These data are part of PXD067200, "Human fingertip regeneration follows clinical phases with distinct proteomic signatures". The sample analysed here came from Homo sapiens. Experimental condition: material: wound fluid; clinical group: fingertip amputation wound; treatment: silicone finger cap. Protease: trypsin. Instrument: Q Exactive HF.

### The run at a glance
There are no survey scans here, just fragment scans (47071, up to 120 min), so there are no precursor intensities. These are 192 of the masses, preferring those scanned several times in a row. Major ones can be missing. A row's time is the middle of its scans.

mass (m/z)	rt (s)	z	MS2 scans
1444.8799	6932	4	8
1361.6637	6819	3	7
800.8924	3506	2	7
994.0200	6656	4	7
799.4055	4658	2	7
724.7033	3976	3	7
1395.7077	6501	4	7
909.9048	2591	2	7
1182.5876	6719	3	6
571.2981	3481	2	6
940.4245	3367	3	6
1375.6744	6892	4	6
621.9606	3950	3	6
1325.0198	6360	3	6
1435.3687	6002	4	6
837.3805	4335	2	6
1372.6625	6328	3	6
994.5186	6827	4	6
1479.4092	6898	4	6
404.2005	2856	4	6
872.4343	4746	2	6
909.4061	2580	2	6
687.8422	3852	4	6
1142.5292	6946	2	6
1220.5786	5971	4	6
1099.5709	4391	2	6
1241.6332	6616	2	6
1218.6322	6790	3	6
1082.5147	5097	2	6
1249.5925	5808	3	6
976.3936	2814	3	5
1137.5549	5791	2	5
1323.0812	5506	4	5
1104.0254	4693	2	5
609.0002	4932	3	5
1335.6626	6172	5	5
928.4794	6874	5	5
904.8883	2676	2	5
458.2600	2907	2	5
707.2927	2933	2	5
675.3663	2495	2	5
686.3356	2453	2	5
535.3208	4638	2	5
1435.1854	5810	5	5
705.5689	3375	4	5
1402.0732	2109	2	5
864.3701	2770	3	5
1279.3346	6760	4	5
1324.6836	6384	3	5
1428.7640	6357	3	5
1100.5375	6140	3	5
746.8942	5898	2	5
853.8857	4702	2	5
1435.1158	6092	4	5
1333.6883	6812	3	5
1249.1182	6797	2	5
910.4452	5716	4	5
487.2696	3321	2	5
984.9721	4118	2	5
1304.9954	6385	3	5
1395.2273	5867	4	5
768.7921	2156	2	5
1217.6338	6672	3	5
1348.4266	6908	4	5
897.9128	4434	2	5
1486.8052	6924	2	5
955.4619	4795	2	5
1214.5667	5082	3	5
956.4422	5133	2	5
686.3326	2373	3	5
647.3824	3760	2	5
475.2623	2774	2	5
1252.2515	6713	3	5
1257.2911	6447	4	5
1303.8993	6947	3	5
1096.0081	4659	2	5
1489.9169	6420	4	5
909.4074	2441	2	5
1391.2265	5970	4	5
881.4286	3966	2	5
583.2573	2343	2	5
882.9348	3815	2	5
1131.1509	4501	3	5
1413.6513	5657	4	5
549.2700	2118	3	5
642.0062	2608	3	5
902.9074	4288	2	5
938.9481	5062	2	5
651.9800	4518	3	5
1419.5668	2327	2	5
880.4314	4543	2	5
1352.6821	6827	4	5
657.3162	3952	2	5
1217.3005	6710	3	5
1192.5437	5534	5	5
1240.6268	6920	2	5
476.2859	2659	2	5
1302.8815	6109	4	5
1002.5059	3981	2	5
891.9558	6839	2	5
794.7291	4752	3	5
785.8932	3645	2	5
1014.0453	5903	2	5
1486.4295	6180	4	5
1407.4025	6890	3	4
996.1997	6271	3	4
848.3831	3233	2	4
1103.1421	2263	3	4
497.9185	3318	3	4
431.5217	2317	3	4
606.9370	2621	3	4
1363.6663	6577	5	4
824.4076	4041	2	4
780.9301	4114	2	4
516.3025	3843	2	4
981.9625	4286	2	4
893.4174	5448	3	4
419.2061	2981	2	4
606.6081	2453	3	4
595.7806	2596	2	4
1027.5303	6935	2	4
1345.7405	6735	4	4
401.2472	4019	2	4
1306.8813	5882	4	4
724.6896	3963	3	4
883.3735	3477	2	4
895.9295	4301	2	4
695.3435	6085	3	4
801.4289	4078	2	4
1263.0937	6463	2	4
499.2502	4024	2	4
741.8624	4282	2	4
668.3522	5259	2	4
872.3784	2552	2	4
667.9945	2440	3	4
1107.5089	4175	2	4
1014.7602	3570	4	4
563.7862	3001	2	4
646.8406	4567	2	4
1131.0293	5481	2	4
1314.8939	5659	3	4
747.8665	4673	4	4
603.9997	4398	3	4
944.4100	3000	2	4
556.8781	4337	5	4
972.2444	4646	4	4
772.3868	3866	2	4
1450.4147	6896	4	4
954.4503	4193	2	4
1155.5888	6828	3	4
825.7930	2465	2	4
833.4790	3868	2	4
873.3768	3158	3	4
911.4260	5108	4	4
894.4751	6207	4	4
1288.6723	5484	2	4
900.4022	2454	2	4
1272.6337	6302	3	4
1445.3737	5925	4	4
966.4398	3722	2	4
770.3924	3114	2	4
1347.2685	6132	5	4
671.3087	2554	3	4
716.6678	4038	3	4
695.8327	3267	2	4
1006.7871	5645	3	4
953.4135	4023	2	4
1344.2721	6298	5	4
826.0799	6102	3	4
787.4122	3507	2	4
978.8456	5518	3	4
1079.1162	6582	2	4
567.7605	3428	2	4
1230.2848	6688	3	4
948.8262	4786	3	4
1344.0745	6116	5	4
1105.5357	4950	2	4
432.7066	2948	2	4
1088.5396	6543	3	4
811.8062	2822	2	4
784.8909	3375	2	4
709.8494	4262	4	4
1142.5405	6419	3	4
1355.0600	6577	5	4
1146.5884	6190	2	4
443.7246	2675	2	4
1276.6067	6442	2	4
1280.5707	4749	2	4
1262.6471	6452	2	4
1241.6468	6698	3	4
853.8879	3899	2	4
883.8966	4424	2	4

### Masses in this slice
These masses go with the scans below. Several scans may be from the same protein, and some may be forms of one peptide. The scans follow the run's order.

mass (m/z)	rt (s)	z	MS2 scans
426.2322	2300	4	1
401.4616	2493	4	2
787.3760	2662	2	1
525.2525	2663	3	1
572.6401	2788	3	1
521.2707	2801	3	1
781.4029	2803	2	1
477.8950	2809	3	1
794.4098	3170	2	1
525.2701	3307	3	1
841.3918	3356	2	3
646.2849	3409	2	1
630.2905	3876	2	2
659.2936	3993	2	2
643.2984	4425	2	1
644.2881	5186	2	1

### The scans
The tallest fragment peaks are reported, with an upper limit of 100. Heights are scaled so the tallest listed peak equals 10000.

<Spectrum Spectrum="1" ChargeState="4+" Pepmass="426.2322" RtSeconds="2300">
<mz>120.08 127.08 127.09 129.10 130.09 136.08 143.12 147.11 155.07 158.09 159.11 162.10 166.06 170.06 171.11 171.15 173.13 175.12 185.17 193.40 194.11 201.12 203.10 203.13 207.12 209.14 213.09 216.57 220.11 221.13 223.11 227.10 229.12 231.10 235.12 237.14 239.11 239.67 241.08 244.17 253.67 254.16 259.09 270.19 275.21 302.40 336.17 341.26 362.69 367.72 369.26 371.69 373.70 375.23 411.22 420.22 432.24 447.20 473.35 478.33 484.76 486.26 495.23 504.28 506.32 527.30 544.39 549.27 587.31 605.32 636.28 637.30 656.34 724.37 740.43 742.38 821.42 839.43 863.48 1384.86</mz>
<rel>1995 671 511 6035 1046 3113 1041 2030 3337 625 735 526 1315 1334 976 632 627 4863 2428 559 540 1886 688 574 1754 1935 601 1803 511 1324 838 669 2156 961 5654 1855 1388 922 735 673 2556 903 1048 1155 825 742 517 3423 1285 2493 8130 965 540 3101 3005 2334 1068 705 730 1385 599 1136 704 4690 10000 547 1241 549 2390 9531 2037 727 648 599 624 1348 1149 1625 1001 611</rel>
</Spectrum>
Leading candidate: RLVHVEEPHTETVR
Estimated confidence: very high
Lower-ranked matches: none close
Protein: Alpha-2-macroglobulin (A2M, P01023)
Labelled peaks: 127.09 -> b2-NH3^2+; 158.09 -> y1-NH3; 173.13 -> int(TV-CO); 175.12 -> y1; 201.12 -> int(TV); 203.10 -> int(TE-CO); 207.12 -> int(PH-CO); 209.14 -> int(VH-CO); 213.09 -> int(TE-H2O); 227.10 -> int(EP); 229.12 -> int(VE); 231.10 -> int(TE); 235.12 -> int(PH); 237.14 -> int(VH); 239.11 -> int(HT); 241.08 -> int(EE-H2O); 253.67 -> b4^2+; 259.09 -> int(EE); 270.19 -> b2; 336.17 -> int(PHT); 341.26 -> a3; 362.69 -> y6-H2O^2+; 367.72 -> b6^2+; 369.26 -> b3; 371.69 -> y6^2+; 375.23 -> y3; 411.22 -> y7-H2O^2+; 420.22 -> y7^2+; 432.24 -> b7^2+; 478.33 -> a4; 486.26 -> y4-H2O; 504.28 -> y4; 506.32 -> b4; 549.27 -> y9^2+; 587.31 -> y5-H2O; 605.32 -> y5; 724.37 -> y6-H2O; 742.38 -> y6; 821.42 -> y7-H2O; 839.43 -> y7; 863.48 -> b7

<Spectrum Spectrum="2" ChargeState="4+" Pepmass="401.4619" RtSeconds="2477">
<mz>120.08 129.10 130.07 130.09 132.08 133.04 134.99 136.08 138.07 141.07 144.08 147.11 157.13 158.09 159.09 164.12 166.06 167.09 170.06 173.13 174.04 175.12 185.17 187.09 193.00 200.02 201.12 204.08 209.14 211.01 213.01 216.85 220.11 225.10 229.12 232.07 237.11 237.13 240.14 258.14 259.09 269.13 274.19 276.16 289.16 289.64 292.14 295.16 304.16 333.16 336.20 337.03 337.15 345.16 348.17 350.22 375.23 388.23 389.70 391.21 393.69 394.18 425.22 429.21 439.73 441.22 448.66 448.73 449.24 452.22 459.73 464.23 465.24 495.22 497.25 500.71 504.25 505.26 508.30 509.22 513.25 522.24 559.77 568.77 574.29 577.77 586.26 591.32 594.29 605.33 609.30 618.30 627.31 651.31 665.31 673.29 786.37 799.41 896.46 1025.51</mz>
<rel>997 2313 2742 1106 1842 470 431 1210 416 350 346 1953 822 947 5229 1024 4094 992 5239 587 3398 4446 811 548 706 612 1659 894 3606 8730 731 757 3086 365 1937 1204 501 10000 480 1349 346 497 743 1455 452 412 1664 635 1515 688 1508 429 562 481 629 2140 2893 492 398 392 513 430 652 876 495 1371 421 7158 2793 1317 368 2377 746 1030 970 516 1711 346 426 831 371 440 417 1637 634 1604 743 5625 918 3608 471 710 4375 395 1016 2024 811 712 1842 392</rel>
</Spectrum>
Leading candidate: LVHVEEPH[Carbamidomethyl]TETVR
Estimated confidence: high
Lower-ranked matches: none close
Protein: Alpha-2-macroglobulin (A2M, P01023)
Labelled peaks: 158.09 -> y1-NH3; 175.12 -> y1; 185.17 -> a2; 274.19 -> y2; 336.20 -> int(VHV); 350.22 -> b3; 391.21 -> y6-H2O^2+; 439.73 -> y7-H2O^2+; 448.73 -> y7^2+; 464.23 -> y11^3+; 465.24 -> int(VHVE); 495.22 -> int(HVEE); 497.25 -> y12^3+; 504.25 -> y8-H2O^2+; 513.25 -> y8^2+; 568.77 -> y9-H2O^2+; 577.77 -> y9^2+; 605.33 -> y5; 618.30 -> y10-H2O^2+; 627.31 -> y10^2+; 799.41 -> y6; 896.46 -> y7; 1025.51 -> y8

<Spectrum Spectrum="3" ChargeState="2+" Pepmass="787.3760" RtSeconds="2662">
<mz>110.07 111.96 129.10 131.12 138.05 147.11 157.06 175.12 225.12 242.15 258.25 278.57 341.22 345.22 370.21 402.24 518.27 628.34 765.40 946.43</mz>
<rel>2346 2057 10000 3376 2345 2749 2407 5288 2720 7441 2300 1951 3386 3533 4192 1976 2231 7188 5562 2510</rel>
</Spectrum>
Leading candidate: LQQYEM[Oxidation]HGPEGLR
Estimated confidence: very high
Lower-ranked matches: none close
Protein: Alpha-2-macroglobulin (A2M, P01023)
Labelled peaks: 110.07 -> H immonium; 175.12 -> y1; 225.12 -> b2-NH3; 242.15 -> b2; 345.22 -> y3; 370.21 -> b3; 628.34 -> y6; 765.40 -> y7

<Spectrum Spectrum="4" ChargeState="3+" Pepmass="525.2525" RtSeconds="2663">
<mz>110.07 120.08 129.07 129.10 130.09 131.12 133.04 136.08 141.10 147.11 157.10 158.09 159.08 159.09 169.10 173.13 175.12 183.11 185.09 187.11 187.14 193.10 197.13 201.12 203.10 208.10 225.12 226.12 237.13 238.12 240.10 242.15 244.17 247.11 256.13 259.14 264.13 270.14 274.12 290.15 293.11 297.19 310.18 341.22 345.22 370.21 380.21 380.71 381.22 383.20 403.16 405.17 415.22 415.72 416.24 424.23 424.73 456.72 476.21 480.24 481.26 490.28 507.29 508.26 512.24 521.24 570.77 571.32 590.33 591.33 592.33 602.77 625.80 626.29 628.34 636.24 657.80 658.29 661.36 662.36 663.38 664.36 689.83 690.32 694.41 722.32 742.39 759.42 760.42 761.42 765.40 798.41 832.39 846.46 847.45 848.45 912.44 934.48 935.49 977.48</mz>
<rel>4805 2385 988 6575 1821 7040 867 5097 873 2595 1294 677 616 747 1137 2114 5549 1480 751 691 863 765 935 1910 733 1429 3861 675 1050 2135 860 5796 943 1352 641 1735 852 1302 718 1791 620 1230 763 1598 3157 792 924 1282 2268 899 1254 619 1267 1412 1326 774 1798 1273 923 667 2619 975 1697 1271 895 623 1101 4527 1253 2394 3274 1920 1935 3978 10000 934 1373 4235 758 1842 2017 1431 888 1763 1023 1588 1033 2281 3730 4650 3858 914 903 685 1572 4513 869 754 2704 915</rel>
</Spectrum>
Same neutral mass as scan 3, in a different charge state and at about the same time. Recurring here: that scan's b2, b3, y1, y3, y6 and y7.
Leading candidate: LQQYEM[Oxidation]HGPEGLR
Estimated confidence: very high
Lower-ranked matches: none close
Protein: Alpha-2-macroglobulin (A2M, P01023)
Labelled peaks: 110.07 -> H immonium; 136.08 -> Y immonium; 158.09 -> y1-NH3; 175.12 -> y1; 225.12 -> b2-NH3; 242.15 -> b2; 345.22 -> y3; 370.21 -> b3; 383.20 -> y7^2+; 456.72 -> y8^2+; 512.24 -> y9-H2O^2+; 521.24 -> y9^2+; 570.77 -> y10-CH4SO^2+; 571.32 -> y5; 602.77 -> y10^2+; 628.34 -> y6; 657.80 -> y11-H2O^2+; 658.29 -> y11-NH3^2+; 722.32 -> y12-NH3^2+; 765.40 -> y7; 912.44 -> y8; 977.48 -> y9-CH4SO

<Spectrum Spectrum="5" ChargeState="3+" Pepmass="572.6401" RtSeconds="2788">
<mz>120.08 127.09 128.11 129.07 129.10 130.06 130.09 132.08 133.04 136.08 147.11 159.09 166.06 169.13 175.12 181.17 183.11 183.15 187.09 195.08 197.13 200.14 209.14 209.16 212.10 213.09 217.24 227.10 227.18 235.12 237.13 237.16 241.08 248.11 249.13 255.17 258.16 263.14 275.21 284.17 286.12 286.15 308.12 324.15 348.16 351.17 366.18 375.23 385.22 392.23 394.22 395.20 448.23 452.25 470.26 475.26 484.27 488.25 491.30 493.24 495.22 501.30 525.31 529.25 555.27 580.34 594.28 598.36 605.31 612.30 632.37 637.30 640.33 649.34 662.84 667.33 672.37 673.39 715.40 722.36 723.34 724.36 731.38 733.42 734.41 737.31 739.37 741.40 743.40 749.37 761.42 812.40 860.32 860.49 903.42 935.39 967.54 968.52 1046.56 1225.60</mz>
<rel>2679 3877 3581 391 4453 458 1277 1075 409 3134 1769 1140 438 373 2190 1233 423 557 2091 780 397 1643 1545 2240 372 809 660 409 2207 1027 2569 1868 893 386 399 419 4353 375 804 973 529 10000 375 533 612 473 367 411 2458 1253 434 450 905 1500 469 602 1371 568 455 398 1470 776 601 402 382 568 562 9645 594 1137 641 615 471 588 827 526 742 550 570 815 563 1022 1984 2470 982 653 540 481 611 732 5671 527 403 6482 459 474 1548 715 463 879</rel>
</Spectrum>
Leading candidate: [Acetyl]-LVHVEEPHTETVRK
Estimated confidence: moderate
Lower-ranked matches: none close
Protein: Alpha-2-macroglobulin (A2M, P01023), if the peptide is right
Labelled peaks: 128.11 -> a1; 129.10 -> y1-H2O; 130.09 -> y1-NH3; 147.11 -> y1; 227.18 -> a2; 237.16 -> b2-H2O; 255.17 -> b2; 392.23 -> b3; 475.26 -> y8-H2O^2+; 484.27 -> y8^2+; 491.30 -> b4; 632.37 -> y5; 662.84 -> y11^2+; 715.40 -> y6-H2O; 722.36 -> y12-H2O^2+; 731.38 -> y12^2+; 733.42 -> y6; 749.37 -> b6; 967.54 -> y8; 1225.60 -> y10

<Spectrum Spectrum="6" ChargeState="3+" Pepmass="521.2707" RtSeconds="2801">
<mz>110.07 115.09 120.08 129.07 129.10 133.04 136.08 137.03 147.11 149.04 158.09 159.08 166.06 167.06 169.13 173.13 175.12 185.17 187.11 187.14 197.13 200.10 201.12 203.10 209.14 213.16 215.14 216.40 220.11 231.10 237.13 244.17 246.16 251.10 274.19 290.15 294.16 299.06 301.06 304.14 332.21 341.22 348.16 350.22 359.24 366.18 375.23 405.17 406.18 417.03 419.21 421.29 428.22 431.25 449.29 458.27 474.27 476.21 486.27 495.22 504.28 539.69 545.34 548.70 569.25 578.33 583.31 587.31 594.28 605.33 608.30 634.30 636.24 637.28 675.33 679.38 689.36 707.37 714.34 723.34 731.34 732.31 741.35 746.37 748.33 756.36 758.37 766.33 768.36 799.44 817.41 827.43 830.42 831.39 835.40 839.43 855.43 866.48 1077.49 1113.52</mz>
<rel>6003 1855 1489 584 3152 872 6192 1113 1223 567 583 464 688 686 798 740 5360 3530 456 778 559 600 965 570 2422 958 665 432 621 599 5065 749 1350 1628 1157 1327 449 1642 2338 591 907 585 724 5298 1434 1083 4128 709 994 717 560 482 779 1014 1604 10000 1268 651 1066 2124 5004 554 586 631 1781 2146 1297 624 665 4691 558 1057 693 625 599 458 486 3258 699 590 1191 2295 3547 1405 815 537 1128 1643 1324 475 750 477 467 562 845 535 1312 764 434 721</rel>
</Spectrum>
Relative to scan 2, the neutral mass is about 41.03 Da lighter. Recurring here: that scan's b3, y1, y2 and y5. Moved by the same mass, divided by the ion's charge: that scan's y6 to 758.37, y7 to 855.43, y7^2+ to 428.22.
Leading candidate: LVHVEEPH[Oxidation]TETVR
Estimated confidence: moderate
Lower-ranked matches: none close
Protein: Alpha-2-macroglobulin (A2M, P01023), if the peptide is right
Labelled peaks: 110.07 -> H immonium; 158.09 -> y1-NH3; 175.12 -> y1; 185.17 -> a2; 213.16 -> b2; 274.19 -> y2; 294.16 -> y5-H2O^2+; 332.21 -> b3-H2O; 348.16 -> int(HVE-H2O); 350.22 -> b3; 366.18 -> int(HVE); 375.23 -> y3; 419.21 -> y7-H2O^2+; 421.29 -> a4; 428.22 -> y7^2+; 449.29 -> b4; 486.27 -> y4-H2O; 495.22 -> int(HVEE); 504.28 -> y4; 578.33 -> b5; 587.31 -> y5-H2O; 594.28 -> b10^2+; 605.33 -> y5; 675.33 -> y11^2+; 679.38 -> a6; 689.36 -> b6-H2O; 707.37 -> b6; 741.35 -> y6-NH3; 758.37 -> y6; 855.43 -> y7; 1113.52 -> y9

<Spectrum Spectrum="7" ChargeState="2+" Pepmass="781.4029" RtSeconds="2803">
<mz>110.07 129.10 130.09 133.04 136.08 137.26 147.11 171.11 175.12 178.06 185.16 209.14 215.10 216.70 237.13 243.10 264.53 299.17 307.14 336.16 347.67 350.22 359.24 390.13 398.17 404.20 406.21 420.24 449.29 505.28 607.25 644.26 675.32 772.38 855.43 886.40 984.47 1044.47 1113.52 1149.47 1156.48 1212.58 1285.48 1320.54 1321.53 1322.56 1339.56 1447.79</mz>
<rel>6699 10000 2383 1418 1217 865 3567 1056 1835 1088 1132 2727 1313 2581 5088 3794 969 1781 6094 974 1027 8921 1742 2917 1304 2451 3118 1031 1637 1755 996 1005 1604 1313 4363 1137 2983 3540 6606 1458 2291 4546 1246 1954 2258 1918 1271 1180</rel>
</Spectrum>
Leading candidate: LVHVEEPH[Oxidation]TETVR
Estimated confidence: low
Lower-ranked matches: LVHVEEP[Oxidation]HTETVR [very low]
Too few site-determining ions to place the modification firmly.
Protein: Alpha-2-macroglobulin (A2M, P01023), if the peptide is right
Labelled peaks (best match): 110.07 -> H immonium; 175.12 -> y1; 185.16 -> a2; 350.22 -> b3; 449.29 -> b4; 675.32 -> y11^2+; 855.43 -> y7; 984.47 -> y8; 1113.52 -> y9; 1212.58 -> y10

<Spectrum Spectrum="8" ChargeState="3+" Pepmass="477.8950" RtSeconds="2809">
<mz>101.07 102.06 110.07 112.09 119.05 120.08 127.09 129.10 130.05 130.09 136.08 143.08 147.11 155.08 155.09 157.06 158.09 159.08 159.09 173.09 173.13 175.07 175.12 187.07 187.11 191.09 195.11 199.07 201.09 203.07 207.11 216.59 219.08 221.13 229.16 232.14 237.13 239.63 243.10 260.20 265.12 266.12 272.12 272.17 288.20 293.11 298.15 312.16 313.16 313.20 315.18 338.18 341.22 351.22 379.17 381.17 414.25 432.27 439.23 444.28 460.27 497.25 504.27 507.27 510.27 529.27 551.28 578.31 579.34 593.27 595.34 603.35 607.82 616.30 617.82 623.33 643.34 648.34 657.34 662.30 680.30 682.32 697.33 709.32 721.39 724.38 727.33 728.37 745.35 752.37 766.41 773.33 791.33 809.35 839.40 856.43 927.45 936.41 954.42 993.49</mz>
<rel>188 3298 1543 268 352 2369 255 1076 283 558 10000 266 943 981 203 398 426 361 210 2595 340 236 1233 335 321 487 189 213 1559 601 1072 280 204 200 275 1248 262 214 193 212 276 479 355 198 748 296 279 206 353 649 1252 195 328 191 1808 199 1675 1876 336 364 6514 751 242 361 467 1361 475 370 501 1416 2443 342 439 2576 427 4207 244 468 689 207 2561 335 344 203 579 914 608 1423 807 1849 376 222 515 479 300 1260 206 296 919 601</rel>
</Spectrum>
Leading candidate: RVGFYESDVM[Oxidation]GR
Estimated confidence: very high
Lower-ranked matches: none close
Protein: Alpha-2-macroglobulin (A2M, P01023)
Labelled peaks: 102.06 -> E immonium; 112.09 -> R-NH3 immonium; 120.08 -> b2-NH3^2+; 136.08 -> Y immonium; 158.09 -> y1-NH3; 175.07 -> int(SD-CO); 175.12 -> y1; 203.07 -> int(SD); 232.14 -> y2; 239.63 -> y4^2+; 265.12 -> int(YE-CO); 293.11 -> int(YE); 313.20 -> b3; 315.18 -> y3-CH4SO; 379.17 -> y3; 414.25 -> y4-CH4SO; 432.27 -> a4; 460.27 -> b4; 529.27 -> y5-CH4SO; 593.27 -> y5; 595.34 -> a5; 616.30 -> y6-CH4SO; 623.33 -> b5; 662.30 -> y6-H2O; 680.30 -> y6; 724.38 -> a6; 745.35 -> y7-CH4SO; 752.37 -> b6; 791.33 -> y7-H2O; 809.35 -> y7; 839.40 -> b7; 954.42 -> b8

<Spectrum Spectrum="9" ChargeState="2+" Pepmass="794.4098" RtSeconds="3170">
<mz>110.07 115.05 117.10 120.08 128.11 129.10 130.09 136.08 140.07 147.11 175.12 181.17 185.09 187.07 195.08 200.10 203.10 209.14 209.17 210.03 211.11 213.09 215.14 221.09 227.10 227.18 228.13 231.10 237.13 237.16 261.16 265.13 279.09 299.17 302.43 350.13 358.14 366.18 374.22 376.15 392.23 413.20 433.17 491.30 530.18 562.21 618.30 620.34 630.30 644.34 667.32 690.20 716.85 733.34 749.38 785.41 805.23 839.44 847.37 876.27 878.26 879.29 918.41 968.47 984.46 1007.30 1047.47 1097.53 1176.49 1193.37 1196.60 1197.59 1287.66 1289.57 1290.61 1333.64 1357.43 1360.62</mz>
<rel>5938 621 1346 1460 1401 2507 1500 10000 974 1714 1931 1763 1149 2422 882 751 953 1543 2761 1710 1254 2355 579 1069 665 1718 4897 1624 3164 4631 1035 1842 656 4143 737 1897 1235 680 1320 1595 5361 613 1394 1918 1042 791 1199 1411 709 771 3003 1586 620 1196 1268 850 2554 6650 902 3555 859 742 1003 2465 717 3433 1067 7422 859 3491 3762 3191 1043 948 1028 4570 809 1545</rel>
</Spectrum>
Compared with scan 1, this peptide measures about 114.09 Da lighter. The peaks in common include that scan's y1 and y7. Moved by the same mass: that scan's b4 to 392.23 (b3 here), b7 to 749.38 (b6 here).
Leading candidate: [Acetyl]-LVHVEEPHTETVR
Estimated confidence: low
Lower-ranked matches: none close
Protein: Alpha-2-macroglobulin (A2M, P01023), if the peptide is right
Labelled peaks: 110.07 -> H immonium; 128.11 -> a1; 175.12 -> y1; 227.18 -> a2; 237.16 -> b2-H2O; 366.18 -> int(HVE); 374.22 -> b3-H2O; 392.23 -> b3; 491.30 -> b4; 620.34 -> b5; 667.32 -> y11^2+; 716.85 -> y12^2+; 749.38 -> b6; 785.41 -> precursor-H2O^2+; 839.44 -> y7; 968.47 -> y8; 1097.53 -> y9; 1196.60 -> y10; 1333.64 -> y11

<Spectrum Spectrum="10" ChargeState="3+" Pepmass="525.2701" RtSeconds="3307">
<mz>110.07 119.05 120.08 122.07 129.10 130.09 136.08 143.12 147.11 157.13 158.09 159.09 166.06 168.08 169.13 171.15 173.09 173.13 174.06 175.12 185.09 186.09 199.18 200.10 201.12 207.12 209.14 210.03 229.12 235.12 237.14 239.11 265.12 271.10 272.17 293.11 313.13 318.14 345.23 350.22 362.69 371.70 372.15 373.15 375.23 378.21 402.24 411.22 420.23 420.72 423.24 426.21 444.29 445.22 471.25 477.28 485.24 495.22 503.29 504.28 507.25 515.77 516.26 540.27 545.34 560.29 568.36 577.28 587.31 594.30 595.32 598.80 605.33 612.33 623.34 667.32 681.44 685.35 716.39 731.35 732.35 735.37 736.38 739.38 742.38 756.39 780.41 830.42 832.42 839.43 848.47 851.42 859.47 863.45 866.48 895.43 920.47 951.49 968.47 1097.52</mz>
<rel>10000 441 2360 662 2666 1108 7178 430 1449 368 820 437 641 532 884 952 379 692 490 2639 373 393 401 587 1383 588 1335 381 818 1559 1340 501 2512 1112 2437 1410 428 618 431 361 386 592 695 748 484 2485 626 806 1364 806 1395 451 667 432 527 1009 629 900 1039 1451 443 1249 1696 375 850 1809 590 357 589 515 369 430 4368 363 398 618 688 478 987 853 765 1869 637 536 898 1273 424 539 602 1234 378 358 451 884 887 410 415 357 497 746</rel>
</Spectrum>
Against scan 1, this peptide measures about 128.11 Da lighter. Shared peaks include scan 1's y1, y3, y4, y5, y6, y6^2+, y7 and y7^2+. Shifted by that mass: scan 1's b4 to 378.21 (b3 here), b7 to 735.37 (b6 here).
Leading candidate: [Formyl]-LVHVEEPHTETVR
Estimated confidence: high
Lower-ranked matches: none close
Protein: Alpha-2-macroglobulin (A2M, P01023)
Labelled peaks: 110.07 -> H immonium; 158.09 -> y1-NH3; 175.12 -> y1; 350.22 -> a3; 362.69 -> y6-H2O^2+; 371.70 -> y6^2+; 375.23 -> y3; 378.21 -> b3; 411.22 -> y7-H2O^2+; 420.23 -> y7^2+; 445.22 -> y11^3+; 477.28 -> b4; 485.24 -> b8^2+; 495.22 -> int(HVEE); 504.28 -> y4; 587.31 -> y5-H2O; 598.80 -> y10^2+; 605.33 -> y5; 667.32 -> y11^2+; 735.37 -> b6; 742.38 -> y6; 832.42 -> b7; 839.43 -> y7; 968.47 -> y8; 1097.52 -> y9

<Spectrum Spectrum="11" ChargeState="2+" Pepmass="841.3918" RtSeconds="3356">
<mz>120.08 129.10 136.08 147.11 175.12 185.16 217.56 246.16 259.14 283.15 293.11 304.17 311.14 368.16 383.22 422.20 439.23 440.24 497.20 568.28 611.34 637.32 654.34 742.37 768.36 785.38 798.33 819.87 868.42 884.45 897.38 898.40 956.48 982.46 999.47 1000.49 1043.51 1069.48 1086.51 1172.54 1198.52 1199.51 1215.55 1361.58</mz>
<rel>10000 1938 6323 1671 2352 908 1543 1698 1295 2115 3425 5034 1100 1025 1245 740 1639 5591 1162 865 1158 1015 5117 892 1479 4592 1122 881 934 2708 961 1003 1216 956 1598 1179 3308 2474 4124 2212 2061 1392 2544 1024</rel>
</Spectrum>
Leading candidate: VGFYESDVMGR[Deamidated]GHAR
Estimated confidence: high
Lower-ranked matches: none close
Protein: Alpha-2-macroglobulin (A2M, P01023)
Labelled peaks: 120.08 -> F immonium; 129.10 -> a2; 136.08 -> Y immonium; 175.12 -> y1; 246.16 -> y2; 283.15 -> int(FY-CO); 293.11 -> int(YE); 304.17 -> b3; 311.14 -> int(FY); 368.16 -> int(GFY); 383.22 -> y3; 440.24 -> y4; 637.32 -> y6-NH3; 654.34 -> y6; 768.36 -> y7-NH3; 785.38 -> y7; 798.33 -> b7; 884.45 -> y8; 982.46 -> y9-NH3; 999.47 -> y9; 1069.48 -> y10-NH3; 1086.51 -> y10; 1198.52 -> y11-NH3; 1215.55 -> y11; 1361.58 -> y12-NH3

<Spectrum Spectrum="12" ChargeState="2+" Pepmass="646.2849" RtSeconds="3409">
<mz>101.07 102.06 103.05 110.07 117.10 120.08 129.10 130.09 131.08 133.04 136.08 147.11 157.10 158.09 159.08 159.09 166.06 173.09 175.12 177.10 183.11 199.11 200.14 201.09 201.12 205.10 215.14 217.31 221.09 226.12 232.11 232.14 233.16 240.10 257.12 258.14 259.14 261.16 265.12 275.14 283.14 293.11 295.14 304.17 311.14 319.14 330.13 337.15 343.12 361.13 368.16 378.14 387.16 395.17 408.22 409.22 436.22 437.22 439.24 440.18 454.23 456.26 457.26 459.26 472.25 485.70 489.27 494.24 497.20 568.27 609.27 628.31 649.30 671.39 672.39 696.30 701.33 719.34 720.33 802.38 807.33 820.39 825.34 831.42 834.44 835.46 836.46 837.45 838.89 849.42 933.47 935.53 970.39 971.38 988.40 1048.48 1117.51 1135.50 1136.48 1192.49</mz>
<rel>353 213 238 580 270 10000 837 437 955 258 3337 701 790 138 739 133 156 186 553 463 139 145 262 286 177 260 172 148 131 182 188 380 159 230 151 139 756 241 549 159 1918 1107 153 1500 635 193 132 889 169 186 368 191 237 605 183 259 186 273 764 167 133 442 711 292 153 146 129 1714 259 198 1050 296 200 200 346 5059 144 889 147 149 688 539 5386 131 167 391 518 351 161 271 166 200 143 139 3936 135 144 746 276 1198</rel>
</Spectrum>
Against scan 11, the neutral mass is about 390.21 Da lighter. Recurring here: scan 11's b3 and y1. Moved by the same mass: scan 11's y7 to 395.17 (y3 here), y8 to 494.24 (y4 here), y9 to 609.27 (y5 here), y10 to 696.30 (y6 here), y11 to 825.34 (y7 here).
Leading candidate: VGFYESDVM[Dioxidation]GR
Estimated confidence: high
Lower-ranked matches: none close
Protein: Alpha-2-macroglobulin (A2M, P01023)
Labelled peaks: 102.06 -> E immonium; 120.08 -> F immonium; 129.10 -> a2; 136.08 -> Y immonium; 157.10 -> b2; 158.09 -> y1-NH3; 175.12 -> y1; 177.10 -> int(GF-CO); 205.10 -> int(GF); 232.14 -> y2; 265.12 -> int(YE-CO); 283.14 -> int(FY-CO); 293.11 -> int(YE); 304.17 -> b3; 311.14 -> int(FY); 368.16 -> int(GFY); 378.14 -> y3-NH3; 395.17 -> y3; 485.70 -> y8-H2O^2+; 494.24 -> y4; 497.20 -> int(GFYE); 609.27 -> y5; 696.30 -> y6; 807.33 -> y7-H2O; 825.34 -> y7; 970.39 -> y8-H2O; 971.38 -> y8-NH3; 988.40 -> y8; 1192.49 -> y10

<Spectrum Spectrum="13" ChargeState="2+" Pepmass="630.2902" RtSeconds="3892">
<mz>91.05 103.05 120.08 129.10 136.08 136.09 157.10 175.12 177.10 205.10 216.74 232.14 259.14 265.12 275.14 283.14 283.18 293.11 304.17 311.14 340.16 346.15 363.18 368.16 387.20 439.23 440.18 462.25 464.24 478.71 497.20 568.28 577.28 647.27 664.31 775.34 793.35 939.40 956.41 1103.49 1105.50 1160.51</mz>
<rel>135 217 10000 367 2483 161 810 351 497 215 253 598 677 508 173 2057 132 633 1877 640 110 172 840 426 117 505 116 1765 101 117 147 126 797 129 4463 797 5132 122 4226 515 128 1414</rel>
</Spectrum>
Against scan 12, this peptide measures about 31.99 Da lighter. Recurring here: that scan's b2, b3, y1 and y2. Moved by the same mass: that scan's y3 to 363.18, y4 to 462.25, y5 to 577.28, y6 to 664.31, y7 to 793.35.
Leading candidate: VGFYESDVMGR
Estimated confidence: very high
Lower-ranked matches: none close
Protein: Alpha-2-macroglobulin (A2M, P01023)
Labelled peaks: 120.08 -> F immonium; 129.10 -> a2; 136.08 -> Y immonium; 157.10 -> b2; 175.12 -> y1; 177.10 -> int(GF-CO); 205.10 -> int(GF); 232.14 -> y2; 265.12 -> int(YE-CO); 283.14 -> int(FY-CO); 293.11 -> int(YE); 304.17 -> b3; 311.14 -> int(FY); 346.15 -> y3-NH3; 363.18 -> y3; 368.16 -> int(GFY); 440.18 -> int(FYE); 462.25 -> y4; 478.71 -> y8^2+; 497.20 -> int(GFYE); 577.28 -> y5; 647.27 -> y6-NH3; 664.31 -> y6; 775.34 -> y7-H2O; 793.35 -> y7; 956.41 -> y8; 1103.49 -> y9; 1160.51 -> y10

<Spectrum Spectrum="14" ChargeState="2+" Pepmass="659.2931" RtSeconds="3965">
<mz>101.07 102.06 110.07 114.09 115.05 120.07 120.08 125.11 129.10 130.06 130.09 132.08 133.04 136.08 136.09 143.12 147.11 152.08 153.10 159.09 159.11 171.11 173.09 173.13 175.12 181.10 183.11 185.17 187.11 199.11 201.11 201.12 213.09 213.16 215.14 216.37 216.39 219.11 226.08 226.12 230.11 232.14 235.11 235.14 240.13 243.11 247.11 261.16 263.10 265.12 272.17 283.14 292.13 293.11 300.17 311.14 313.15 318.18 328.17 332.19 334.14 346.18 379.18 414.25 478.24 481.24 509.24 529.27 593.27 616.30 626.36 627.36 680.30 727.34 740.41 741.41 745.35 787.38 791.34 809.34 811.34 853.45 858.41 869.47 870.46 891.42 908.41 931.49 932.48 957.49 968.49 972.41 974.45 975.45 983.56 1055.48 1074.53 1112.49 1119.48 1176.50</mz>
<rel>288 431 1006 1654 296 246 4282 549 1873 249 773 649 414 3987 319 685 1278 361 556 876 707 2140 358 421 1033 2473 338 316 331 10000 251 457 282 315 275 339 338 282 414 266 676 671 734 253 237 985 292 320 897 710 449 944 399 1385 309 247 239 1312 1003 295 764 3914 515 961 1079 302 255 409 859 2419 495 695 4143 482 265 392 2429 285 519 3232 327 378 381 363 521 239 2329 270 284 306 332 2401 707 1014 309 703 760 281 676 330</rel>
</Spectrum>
Compared with scan 8, this peptide measures about 114.09 Da lighter. Recurring here: scan 8's y1, y2, y3, y5, y6 and y7. Shifted by that mass: that scan's b3 to 199.11 (b2 here), b4 to 346.18 (b3 here), b5 to 509.24 (b4 here).
Leading candidate: [Acetyl]-VGFYESDVM[Oxidation]GR
Estimated confidence: high
Lower-ranked matches: none close
Protein: Alpha-2-macroglobulin (A2M, P01023)
Labelled peaks: 102.06 -> E immonium; 114.09 -> a1; 120.08 -> F immonium; 136.08 -> Y immonium; 171.11 -> a2; 175.12 -> y1; 181.10 -> b2-H2O; 199.11 -> b2; 232.14 -> y2; 265.12 -> int(YE-CO); 283.14 -> int(FY-CO); 293.11 -> int(YE); 311.14 -> int(FY); 318.18 -> a3; 328.17 -> b3-H2O; 346.18 -> b3; 379.18 -> y3; 414.25 -> y4-CH4SO; 478.24 -> y4; 509.24 -> b4; 529.27 -> y5-CH4SO; 593.27 -> y5; 616.30 -> y6-CH4SO; 680.30 -> y6; 745.35 -> y7-CH4SO; 791.34 -> y7-H2O; 809.34 -> y7; 908.41 -> y8-CH4SO; 972.41 -> y8; 1055.48 -> y9-CH4SO; 1119.48 -> y9; 1176.50 -> y10

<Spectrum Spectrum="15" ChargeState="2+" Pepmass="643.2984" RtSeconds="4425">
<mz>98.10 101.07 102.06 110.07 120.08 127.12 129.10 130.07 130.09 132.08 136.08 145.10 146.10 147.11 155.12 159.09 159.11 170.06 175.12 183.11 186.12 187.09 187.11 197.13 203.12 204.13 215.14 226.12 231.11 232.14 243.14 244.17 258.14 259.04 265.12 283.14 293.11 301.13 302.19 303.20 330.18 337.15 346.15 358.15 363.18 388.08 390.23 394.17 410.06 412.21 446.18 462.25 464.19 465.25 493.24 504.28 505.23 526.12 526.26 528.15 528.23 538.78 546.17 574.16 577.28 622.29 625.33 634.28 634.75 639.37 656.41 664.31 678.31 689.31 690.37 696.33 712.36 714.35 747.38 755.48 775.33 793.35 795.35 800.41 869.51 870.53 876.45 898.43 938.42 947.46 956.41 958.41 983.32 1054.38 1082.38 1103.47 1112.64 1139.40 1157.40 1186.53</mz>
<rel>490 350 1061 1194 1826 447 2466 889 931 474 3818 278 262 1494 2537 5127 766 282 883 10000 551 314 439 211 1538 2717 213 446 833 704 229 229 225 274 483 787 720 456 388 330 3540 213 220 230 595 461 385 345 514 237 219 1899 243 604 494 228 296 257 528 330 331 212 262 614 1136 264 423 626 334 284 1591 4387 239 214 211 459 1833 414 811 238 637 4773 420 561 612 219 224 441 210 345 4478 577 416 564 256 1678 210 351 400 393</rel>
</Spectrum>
Relative to scan 13, this peptide measures about 26.02 Da heavier. The peaks in common include that scan's y2, y3, y4, y5, y6, y7, y8 and y9. Moved by the same mass: that scan's b2 to 183.11, b3 to 330.18.
Leading candidate: [Delta:H(2)C(2)]-VGFYESDVMGR
Estimated confidence: high
Lower-ranked matches: none close
Protein: Alpha-2-macroglobulin (A2M, P01023)
Labelled peaks: 98.10 -> a1; 102.06 -> E immonium; 120.08 -> F immonium; 136.08 -> Y immonium; 155.12 -> a2; 175.12 -> y1; 183.11 -> b2; 231.11 -> int(VM); 232.14 -> y2; 265.12 -> int(YE-CO); 293.11 -> int(YE); 302.19 -> a3; 330.18 -> b3; 346.15 -> y3-NH3; 363.18 -> y3; 462.25 -> y4; 465.25 -> a4; 493.24 -> b4; 577.28 -> y5; 622.29 -> b5; 664.31 -> y6; 775.33 -> y7-H2O; 793.35 -> y7; 956.41 -> y8; 1103.47 -> y9

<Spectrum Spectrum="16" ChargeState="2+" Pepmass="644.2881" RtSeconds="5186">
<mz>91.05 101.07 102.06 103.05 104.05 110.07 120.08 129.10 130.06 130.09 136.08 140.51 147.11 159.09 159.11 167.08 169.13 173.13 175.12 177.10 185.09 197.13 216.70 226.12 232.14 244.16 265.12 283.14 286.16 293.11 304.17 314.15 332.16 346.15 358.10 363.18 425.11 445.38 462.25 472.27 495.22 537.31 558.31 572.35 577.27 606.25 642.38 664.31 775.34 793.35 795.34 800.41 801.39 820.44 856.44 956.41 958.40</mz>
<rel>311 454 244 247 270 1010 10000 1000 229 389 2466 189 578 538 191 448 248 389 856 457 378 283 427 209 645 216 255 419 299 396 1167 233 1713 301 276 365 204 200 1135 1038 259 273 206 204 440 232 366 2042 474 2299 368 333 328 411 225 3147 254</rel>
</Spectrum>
Against scan 13, the neutral mass is about 28.00 Da heavier. Recurring here: that scan's y1, y2, y3, y4, y5, y6, y7 and y8. Moved by the same mass: that scan's b2 to 185.09, b3 to 332.16.
Leading candidate: [Formyl]-VGFYESDVMGR
Estimated confidence: high
Lower-ranked matches: none close
Protein: Alpha-2-macroglobulin (A2M, P01023)
Labelled peaks: 102.06 -> E immonium; 104.05 -> M immonium; 120.08 -> F immonium; 136.08 -> Y immonium; 167.08 -> b2-H2O; 175.12 -> y1; 185.09 -> b2; 232.14 -> y2; 265.12 -> int(YE-CO); 293.11 -> int(YE); 304.17 -> a3; 314.15 -> b3-H2O; 332.16 -> b3; 346.15 -> y3-NH3; 363.18 -> y3; 462.25 -> y4; 495.22 -> b4; 577.27 -> y5; 606.25 -> b5-H2O; 664.31 -> y6; 775.34 -> y7-H2O; 793.35 -> y7; 956.41 -> y8

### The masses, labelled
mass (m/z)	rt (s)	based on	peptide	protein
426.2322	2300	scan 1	RLVHVEEPHTETVR	A2M
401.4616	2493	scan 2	LVHVEEPH[Carbamidomethyl]TETVR	A2M
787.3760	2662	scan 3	LQQYEM[Oxidation]HGPEGLR	A2M
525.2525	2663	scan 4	LQQYEM[Oxidation]HGPEGLR	A2M
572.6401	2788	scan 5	[Acetyl]-LVHVEEPHTETVRK (uncertain)	A2M, if the peptide is right
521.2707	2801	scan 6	LVHVEEPH[Oxidation]TETVR (uncertain)	A2M, if the peptide is right
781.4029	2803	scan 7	LVHVEEPH[Oxidation]TETVR (only a guess)	A2M, if the peptide is right
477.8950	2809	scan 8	RVGFYESDVM[Oxidation]GR	A2M
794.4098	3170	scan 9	[Acetyl]-LVHVEEPHTETVR (uncertain)	A2M, if the peptide is right
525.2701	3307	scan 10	[Formyl]-LVHVEEPHTETVR	A2M
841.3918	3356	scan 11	VGFYESDVMGR[Deamidated]GHAR	A2M
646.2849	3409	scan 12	VGFYESDVM[Dioxidation]GR	A2M
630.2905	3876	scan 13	VGFYESDVMGR	A2M
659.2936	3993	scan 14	[Acetyl]-VGFYESDVM[Oxidation]GR	A2M
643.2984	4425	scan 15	[Delta:H(2)C(2)]-VGFYESDVMGR	A2M
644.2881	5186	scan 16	[Formyl]-VGFYESDVMGR	A2M

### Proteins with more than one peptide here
- Scans 1, 2, 3, 4, 8, 10, 11, 12, 13, 14, 15 and 16: 6 peptides of Alpha-2-macroglobulin (A2M, P01023). These scans cover residues 692-732 of its 1474 residues. Scans 5, 6, 7 and 9 may belong here too.